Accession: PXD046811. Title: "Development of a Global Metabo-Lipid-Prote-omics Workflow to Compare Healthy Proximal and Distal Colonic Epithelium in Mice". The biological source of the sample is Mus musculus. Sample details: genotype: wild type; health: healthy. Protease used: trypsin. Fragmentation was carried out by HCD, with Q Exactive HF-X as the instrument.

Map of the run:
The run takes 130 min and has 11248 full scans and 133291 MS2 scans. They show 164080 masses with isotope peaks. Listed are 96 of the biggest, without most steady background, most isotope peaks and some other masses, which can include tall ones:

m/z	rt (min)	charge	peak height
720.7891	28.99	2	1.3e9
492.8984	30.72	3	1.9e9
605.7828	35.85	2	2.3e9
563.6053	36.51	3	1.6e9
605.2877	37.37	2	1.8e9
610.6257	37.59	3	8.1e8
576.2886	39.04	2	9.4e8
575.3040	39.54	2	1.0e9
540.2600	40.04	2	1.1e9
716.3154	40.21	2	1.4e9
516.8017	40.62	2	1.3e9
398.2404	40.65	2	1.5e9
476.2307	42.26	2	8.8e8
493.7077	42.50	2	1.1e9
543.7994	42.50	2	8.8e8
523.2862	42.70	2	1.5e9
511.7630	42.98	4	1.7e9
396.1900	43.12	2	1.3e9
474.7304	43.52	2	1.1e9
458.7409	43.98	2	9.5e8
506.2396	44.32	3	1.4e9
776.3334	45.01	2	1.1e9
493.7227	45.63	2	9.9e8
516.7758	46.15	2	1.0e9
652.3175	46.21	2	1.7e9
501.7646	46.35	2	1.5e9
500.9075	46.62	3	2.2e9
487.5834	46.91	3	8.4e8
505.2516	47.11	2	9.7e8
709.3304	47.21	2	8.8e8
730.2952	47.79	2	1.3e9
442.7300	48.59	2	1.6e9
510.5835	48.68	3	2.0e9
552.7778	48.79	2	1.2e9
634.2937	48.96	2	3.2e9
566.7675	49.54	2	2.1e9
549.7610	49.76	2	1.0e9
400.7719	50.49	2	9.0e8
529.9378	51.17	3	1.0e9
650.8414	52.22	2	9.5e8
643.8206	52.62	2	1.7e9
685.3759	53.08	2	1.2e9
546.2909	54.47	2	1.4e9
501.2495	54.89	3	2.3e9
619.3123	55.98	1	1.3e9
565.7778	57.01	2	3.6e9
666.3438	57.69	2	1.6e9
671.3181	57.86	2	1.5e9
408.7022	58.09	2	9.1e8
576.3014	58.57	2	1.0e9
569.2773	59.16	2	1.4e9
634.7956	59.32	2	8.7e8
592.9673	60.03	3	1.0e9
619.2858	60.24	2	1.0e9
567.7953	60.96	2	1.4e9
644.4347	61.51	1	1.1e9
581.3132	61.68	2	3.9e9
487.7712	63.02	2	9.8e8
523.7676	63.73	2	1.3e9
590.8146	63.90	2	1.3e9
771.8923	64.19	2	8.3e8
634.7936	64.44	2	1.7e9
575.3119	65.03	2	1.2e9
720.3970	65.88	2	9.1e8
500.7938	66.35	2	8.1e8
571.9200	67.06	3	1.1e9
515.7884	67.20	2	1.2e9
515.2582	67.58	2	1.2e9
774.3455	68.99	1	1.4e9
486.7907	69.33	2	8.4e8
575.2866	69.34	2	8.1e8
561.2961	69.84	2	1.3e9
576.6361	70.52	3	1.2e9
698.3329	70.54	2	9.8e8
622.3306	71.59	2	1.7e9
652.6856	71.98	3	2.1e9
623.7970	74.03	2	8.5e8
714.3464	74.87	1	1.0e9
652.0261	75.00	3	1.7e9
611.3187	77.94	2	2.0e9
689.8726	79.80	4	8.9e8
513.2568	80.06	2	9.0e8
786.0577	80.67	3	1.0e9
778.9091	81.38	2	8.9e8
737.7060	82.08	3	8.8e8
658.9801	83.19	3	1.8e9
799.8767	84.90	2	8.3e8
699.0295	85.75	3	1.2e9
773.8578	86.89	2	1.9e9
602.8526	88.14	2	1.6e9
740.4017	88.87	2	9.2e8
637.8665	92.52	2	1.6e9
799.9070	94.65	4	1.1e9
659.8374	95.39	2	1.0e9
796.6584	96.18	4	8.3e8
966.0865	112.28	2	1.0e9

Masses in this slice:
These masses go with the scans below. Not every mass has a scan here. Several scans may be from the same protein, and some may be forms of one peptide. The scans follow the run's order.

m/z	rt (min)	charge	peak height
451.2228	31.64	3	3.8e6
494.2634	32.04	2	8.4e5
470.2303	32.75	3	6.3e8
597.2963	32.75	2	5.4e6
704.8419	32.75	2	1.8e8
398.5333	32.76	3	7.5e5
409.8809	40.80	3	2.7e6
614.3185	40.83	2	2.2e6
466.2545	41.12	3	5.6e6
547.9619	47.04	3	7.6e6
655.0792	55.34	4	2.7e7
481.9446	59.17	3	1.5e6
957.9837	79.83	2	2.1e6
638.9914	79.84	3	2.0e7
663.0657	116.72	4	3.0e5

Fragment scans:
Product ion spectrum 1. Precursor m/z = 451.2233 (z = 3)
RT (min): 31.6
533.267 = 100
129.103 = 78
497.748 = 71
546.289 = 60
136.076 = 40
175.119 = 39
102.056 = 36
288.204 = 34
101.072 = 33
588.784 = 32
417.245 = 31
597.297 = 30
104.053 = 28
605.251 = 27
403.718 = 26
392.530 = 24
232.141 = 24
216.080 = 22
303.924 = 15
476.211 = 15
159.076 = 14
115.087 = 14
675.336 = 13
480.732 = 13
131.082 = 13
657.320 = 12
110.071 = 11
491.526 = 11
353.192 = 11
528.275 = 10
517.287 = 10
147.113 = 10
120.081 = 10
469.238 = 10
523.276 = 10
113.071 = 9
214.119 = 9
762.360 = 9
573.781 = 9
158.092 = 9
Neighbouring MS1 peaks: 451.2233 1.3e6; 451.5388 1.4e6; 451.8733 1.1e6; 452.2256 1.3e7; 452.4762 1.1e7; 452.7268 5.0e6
Labelled peaks: {"175.119": "y1 +R", "353.192": "y6^2+", "403.718": "y7^2+ +T", "469.238": "y8^2+ +M", "497.748": "y9^2+ +G", "533.267": "y10^2+ +A", "597.297": "y11^2+ +Q", "159.076": "b2 +AS", "158.092": "y1-NH3", "588.784": "y11-NH3^2+", "131.082": "a2", "101.072": "Imm-Q", "104.053": "Imm-M", "136.076": "Imm-Y"}
Best candidate: ASQAGMTGYGRPR
Estimated probability: 0.99

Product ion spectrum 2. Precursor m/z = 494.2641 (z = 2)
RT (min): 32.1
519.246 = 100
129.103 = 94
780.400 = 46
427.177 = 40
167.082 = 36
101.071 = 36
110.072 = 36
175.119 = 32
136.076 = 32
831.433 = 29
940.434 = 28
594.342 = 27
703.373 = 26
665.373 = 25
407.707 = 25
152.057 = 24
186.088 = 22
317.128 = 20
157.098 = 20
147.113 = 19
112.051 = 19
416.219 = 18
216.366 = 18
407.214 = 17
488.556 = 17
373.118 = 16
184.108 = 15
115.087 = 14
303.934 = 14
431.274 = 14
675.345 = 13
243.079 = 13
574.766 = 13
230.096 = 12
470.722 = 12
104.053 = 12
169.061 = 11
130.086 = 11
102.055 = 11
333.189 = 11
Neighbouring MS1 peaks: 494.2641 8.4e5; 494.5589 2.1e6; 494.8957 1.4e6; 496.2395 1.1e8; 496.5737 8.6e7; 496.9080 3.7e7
Labelled peaks: {"147.113": "y1 +K", "703.373": "y6", "831.433": "y7 +Q", "416.219": "y7^2+", "157.098": "b2 +GV", "130.086": "y1-NH3", "407.214": "y7-H2O^2+", "407.707": "y7-NH3^2+", "129.103": "a2", "101.071": "Imm-Q"}
Best candidate: GVQADRVDK
Estimated probability: 0.50

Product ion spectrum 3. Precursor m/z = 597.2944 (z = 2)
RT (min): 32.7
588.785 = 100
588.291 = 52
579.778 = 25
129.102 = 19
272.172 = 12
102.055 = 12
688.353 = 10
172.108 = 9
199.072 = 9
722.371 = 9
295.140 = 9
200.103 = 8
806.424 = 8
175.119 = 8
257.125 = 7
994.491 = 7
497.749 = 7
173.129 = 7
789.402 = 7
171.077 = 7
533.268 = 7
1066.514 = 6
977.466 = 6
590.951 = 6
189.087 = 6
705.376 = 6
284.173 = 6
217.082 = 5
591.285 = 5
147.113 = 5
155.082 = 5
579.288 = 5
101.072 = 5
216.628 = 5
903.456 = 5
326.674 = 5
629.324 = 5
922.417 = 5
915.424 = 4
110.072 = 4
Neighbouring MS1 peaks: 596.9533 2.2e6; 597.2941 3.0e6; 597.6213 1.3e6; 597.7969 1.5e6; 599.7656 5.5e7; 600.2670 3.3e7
Compared with scan 1, the neutral mass is about 158.07 Da lighter. Recurring here: that scan's y1, y9^2+ and y10^2+.
Labelled peaks: {"175.119": "y1 +R", "272.172": "y2 +P", "705.376": "y6", "806.424": "y7 +T", "994.491": "y9 +GM", "497.749": "y9^2+", "533.268": "y10^2+ +A", "200.103": "b2 +QA", "257.125": "b3 +G", "922.417": "b9", "688.353": "y6-NH3", "789.402": "y7-NH3", "977.466": "y9-NH3", "101.072": "a1", "172.108": "a2", "588.291": "precursor-H2O^2+", "588.785": "precursor-NH3^2+"}
Best candidate: QAGMTGYGRPR
Estimated probability: 0.99

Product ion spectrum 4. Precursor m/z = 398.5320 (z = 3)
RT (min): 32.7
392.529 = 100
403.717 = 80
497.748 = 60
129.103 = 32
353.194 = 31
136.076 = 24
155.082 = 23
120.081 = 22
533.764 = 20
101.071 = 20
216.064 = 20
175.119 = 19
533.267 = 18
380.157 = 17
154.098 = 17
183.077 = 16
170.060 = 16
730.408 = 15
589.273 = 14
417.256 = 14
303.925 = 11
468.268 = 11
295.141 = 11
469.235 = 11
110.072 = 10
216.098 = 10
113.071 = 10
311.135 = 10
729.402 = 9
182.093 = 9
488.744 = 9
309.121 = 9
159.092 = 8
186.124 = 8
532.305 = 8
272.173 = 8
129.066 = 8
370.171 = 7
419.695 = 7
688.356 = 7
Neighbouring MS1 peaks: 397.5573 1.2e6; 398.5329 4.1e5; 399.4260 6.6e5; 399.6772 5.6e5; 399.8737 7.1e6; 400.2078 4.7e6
The same neutral mass as scan 3, at another charge and at about the same time. Shared peaks include that scan's y1, y2, y9^2+ and y10^2+.
Labelled peaks: {"175.119": "y1 +R", "272.173": "y2 +P", "353.194": "y6^2+", "403.717": "y7^2+ +T", "469.235": "y8^2+ +M", "497.748": "y9^2+ +G", "533.267": "y10^2+ +A", "468.268": "y4-NH3", "688.356": "y6-NH3", "488.744": "y9-H2O^2+", "182.093": "b2-H2O", "183.077": "b2-NH3", "101.071": "a1", "392.529": "precursor-H2O^3+", "129.066": "int AG", "136.076": "Imm-Y", "533.764": "y10^2+ isotope"}
Best candidate: QAGMTGYGRPR
Estimated probability: 0.99

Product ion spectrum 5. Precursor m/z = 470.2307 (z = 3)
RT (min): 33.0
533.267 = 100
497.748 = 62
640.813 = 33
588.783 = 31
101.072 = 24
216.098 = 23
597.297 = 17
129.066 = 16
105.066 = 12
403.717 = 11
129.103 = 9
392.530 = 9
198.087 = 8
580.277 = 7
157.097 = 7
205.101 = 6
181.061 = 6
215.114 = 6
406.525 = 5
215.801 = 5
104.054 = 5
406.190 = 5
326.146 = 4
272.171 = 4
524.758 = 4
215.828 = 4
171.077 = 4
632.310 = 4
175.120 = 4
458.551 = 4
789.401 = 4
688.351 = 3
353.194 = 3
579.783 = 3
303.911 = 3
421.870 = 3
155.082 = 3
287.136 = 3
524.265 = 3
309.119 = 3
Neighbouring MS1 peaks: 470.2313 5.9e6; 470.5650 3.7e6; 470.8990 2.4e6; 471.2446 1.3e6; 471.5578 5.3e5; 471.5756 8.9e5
Relative to scan 1, this peptide measures about 57.02 Da heavier. The peaks in common include that scan's y1, y6^2+, y7^2+, y9^2+, y10^2+ and y11^2+. Shifted by that mass: that scan's b2 to 216.098 (b3 here).
Labelled peaks: {"175.120": "y1 +R", "272.171": "y2 +P", "353.194": "y6^2+", "403.717": "y7^2+ +T", "497.748": "y9^2+ +GM", "533.267": "y10^2+ +A", "597.297": "y11^2+ +Q", "640.813": "y12^2+ +S", "129.066": "b2 +GA", "216.098": "b3 +S", "688.351": "y6-NH3", "789.401": "y7-NH3", "524.265": "y10-H2O^2+", "524.758": "y10-NH3^2+", "588.783": "y11-NH3^2+", "198.087": "b3-H2O", "326.146": "b4-H2O", "101.072": "a2", "287.136": "int ASQ", "104.054": "Imm-M"}
Best candidate: GASQAGMTGYGRPR
Estimated probability: 0.99

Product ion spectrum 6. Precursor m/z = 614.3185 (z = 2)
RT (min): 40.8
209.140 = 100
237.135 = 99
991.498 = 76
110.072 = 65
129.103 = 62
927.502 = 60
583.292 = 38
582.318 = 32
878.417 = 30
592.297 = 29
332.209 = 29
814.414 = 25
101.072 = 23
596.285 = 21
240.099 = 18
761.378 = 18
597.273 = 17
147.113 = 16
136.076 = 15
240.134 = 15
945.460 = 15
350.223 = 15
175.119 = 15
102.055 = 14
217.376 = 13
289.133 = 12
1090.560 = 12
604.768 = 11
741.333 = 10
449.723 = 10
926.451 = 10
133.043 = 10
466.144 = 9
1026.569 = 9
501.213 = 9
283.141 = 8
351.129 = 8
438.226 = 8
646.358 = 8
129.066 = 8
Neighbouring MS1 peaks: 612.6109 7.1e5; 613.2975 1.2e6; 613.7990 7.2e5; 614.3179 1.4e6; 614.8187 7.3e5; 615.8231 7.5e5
Labelled peaks: {"175.119": "y1 +R", "878.417": "y8", "991.498": "y9 +I", "1090.560": "y10 +V", "237.135": "b2 +HV", "350.223": "b3 +I", "814.414": "y8-CH4SO", "927.502": "y9-CH4SO", "1026.569": "y10-CH4SO", "332.209": "b3-H2O", "209.140": "a2", "582.318": "precursor-CH4SO^2+", "101.072": "Imm-Q", "110.072": "Imm-H"}
Best candidate: HVIGLQM(ox)GSNR
Estimated probability: 0.90

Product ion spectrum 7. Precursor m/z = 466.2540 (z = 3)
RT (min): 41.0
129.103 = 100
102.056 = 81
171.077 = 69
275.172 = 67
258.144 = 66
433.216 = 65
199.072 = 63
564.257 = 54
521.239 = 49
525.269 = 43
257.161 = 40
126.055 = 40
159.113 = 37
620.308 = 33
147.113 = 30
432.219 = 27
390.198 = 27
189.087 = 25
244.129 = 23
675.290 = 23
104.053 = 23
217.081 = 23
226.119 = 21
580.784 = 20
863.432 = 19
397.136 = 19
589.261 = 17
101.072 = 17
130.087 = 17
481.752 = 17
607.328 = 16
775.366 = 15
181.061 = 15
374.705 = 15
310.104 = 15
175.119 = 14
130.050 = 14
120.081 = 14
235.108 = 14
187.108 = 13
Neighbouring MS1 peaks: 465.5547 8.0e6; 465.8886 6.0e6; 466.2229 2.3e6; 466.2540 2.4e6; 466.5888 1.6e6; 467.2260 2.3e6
Labelled peaks: {"175.119": "y1 +R", "433.216": "y4 +GSN", "564.257": "y5 +M", "675.290": "y6-NH3", "101.072": "Imm-Q", "104.053": "Imm-M"}
Best candidate: GKHVIGLQMGSNR
Estimated probability: 0.85

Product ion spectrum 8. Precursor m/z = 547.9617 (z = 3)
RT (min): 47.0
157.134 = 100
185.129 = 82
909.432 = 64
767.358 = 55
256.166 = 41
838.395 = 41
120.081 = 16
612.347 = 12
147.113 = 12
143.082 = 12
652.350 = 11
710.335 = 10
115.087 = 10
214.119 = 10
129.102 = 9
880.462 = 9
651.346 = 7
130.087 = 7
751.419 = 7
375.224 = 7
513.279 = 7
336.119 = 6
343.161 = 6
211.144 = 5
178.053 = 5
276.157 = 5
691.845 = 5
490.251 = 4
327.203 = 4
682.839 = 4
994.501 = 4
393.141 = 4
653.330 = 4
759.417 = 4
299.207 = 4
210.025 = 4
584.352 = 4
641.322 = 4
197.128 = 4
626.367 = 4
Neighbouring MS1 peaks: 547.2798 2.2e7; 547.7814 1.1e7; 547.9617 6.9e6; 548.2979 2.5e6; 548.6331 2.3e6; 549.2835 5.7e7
Labelled peaks: {"147.113": "y1 +K", "626.367": "y5", "513.279": "b4", "612.347": "b5 +V", "759.417": "b6 +F", "641.322": "b10^2+", "691.845": "b11^2+ +T", "129.102": "y1-H2O", "130.087": "y1-NH3", "682.839": "b11-H2O^2+", "584.352": "a5", "120.081": "Imm-F"}
Best candidate: LRENVFQEHQTLK
Estimated probability: 0.90
Probably mixed in: ALAAGGYDVEK, charge 2, m/z 547.28; its peaks: b2 185.129, b3 256.166, y2 276.157, b4 327.203, y3 375.224, y4 490.251, y6 710.335, y7 767.358, y8 838.395, y9 909.432

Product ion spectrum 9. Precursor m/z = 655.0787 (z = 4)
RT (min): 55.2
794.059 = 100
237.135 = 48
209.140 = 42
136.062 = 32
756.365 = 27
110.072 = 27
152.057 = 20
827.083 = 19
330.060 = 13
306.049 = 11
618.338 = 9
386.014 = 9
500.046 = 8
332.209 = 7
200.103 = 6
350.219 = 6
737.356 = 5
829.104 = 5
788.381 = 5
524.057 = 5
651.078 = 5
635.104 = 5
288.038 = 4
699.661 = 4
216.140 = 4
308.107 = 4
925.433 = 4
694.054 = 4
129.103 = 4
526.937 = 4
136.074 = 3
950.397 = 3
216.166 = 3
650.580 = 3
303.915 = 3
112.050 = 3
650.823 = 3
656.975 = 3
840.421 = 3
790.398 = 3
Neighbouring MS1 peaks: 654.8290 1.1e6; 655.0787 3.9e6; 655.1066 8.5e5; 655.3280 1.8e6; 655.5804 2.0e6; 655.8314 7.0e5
Labelled peaks: {"237.135": "b2 +HV", "350.219": "b3 +I", "332.209": "b3-H2O", "209.140": "a2", "650.580": "precursor-H2O^4+", "650.823": "precursor-NH3^4+", "110.072": "Imm-H", "136.074": "Imm-Y", "651.078": "precursor-NH3^4+ isotope"}
Best candidate: HVIGLQM(ox)GSNRGASQAGMTGYGRPR
Estimated probability: 0.35
Other candidates: HVIGLQMGSNRGASQAGM(ox)TGYGRPR (0.20)

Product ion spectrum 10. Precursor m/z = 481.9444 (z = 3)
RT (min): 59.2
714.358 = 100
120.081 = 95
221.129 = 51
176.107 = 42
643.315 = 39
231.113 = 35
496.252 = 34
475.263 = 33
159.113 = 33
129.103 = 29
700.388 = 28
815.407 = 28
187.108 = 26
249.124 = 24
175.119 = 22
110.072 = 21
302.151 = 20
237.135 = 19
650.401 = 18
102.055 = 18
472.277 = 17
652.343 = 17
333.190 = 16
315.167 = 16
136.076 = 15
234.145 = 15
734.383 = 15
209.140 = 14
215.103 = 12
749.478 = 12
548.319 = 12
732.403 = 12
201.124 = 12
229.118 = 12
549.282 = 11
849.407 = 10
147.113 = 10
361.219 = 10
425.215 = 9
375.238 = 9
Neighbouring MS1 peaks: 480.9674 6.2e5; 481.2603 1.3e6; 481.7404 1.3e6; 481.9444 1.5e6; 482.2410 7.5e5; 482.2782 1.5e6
Labelled peaks: {"175.119": "y1 +R", "361.219": "y3 +SV", "475.263": "y4 +N", "732.403": "y7 +GSI", "102.055": "a1"}
Best candidate: EKVLIEGSINSVR
Estimated probability: 0.85
Probably mixed in: FTAFYASR, charge 2, m/z 481.74; its peaks: b2 249.124, y3 333.190, y4 496.252, y6 714.358, y7 815.407

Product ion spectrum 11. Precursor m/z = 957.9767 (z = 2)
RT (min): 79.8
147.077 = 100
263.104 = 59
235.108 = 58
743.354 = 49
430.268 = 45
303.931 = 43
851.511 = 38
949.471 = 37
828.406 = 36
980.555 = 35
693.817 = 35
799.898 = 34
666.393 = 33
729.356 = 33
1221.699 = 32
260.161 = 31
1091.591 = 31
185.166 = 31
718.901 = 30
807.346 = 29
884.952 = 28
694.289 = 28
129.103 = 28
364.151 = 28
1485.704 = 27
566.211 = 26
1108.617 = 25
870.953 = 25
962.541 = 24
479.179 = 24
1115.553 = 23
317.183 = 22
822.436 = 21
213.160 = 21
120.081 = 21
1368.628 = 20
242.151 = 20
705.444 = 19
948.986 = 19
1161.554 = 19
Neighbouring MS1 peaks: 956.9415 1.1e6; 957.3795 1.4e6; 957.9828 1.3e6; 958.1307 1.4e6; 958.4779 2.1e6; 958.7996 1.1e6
Labelled peaks: {"147.077": "y1 +Q", "260.161": "y2 +L", "317.183": "y3 +G", "430.268": "y4 +I", "666.393": "y6 +HV", "851.511": "y8 +GK", "980.555": "y9 +E", "1108.617": "y10 +Q", "1221.699": "y11 +L", "718.901": "y13^2+ +SQ", "263.104": "b2 +DF", "364.151": "b3 +T", "479.179": "b4 +D", "566.211": "b5 +S", "807.346": "b7 +QL", "693.817": "b12^2+", "1485.704": "b13 +V", "743.354": "b13^2+", "799.898": "b14^2+ +I", "828.406": "b15^2+ +G", "884.952": "b16^2+ +L", "242.151": "y2-H2O", "962.541": "y9-H2O", "1091.591": "y10-NH3", "1368.628": "b12-H2O", "235.108": "a2", "948.986": "precursor-H2O^2+", "949.471": "precursor-NH3^2+", "185.166": "int VI-CO", "213.160": "int VI", "120.081": "Imm-F"}
Best candidate: DFTDSQLQEGKHVIGLQ
Estimated probability: 0.99

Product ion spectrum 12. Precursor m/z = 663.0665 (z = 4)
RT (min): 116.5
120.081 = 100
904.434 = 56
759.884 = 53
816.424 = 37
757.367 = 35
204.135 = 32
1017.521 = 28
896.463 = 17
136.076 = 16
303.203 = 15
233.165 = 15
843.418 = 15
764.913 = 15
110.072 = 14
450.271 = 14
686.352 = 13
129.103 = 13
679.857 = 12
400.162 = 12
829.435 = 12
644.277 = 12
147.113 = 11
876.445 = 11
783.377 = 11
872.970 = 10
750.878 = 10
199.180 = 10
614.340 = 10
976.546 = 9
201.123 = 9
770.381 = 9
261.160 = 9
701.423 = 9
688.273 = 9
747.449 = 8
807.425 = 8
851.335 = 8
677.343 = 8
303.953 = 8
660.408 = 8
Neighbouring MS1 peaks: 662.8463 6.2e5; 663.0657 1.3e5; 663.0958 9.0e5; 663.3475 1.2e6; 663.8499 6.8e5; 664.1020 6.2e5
Labelled peaks: {"147.113": "y1 +K", "843.418": "y14^2+", "688.273": "b6", "851.335": "b7 +Y", "129.103": "y1-H2O", "783.377": "int PFYLFD", "110.072": "Imm-H", "120.081": "Imm-F", "136.076": "Imm-Y"}
Best candidate: C(cam)DPAPFYLFDEIDQALDAQHRK
Estimated probability: 0.60
Probably mixed in: FDHPFLFIIFEEHTQSPIFVGK, charge 4, m/z 662.84; its peaks: y2 204.135, y3 303.203, b3 400.162, y4 450.271, y6 660.408, b6 757.367, b7 904.434, y9 976.546, b8 1017.521

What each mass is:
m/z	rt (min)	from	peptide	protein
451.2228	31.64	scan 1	ASQAGMTGYGRPR	Tagln
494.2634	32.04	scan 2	GVQADRVDK (uncertain)	Cttn, if the peptide is right
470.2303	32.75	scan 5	GASQAGMTGYGRPR	Tagln
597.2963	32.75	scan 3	QAGMTGYGRPR	Tagln
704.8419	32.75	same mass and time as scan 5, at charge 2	GASQAGMTGYGRPR	Tagln
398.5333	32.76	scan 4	QAGMTGYGRPR	Tagln
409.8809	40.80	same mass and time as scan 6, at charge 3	HVIGLQM(ox)GSNR	Tagln
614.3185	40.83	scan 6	HVIGLQM(ox)GSNR	Tagln
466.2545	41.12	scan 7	GKHVIGLQMGSNR	Tagln
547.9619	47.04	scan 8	LRENVFQEHQTLK	Cttn
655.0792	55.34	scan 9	HVIGLQM(ox)GSNRGASQAGMTGYGRPR (only a guess)	Tagln, if the peptide is right
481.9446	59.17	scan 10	EKVLIEGSINSVR	Arpc4
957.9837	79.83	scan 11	DFTDSQLQEGKHVIGLQ	Tagln
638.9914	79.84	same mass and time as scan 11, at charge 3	DFTDSQLQEGKHVIGLQ	Tagln
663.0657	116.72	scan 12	C(cam)DPAPFYLFDEIDQALDAQHRK (uncertain)	Smc3, if the peptide is right

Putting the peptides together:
- Scans 1, 3, 4, 5, 6, 7 and 11: 6 peptides of Transgelin (Tagln, P37804). These scans cover residues 162-197 of its 201 residues. Scan 9 may belong here too.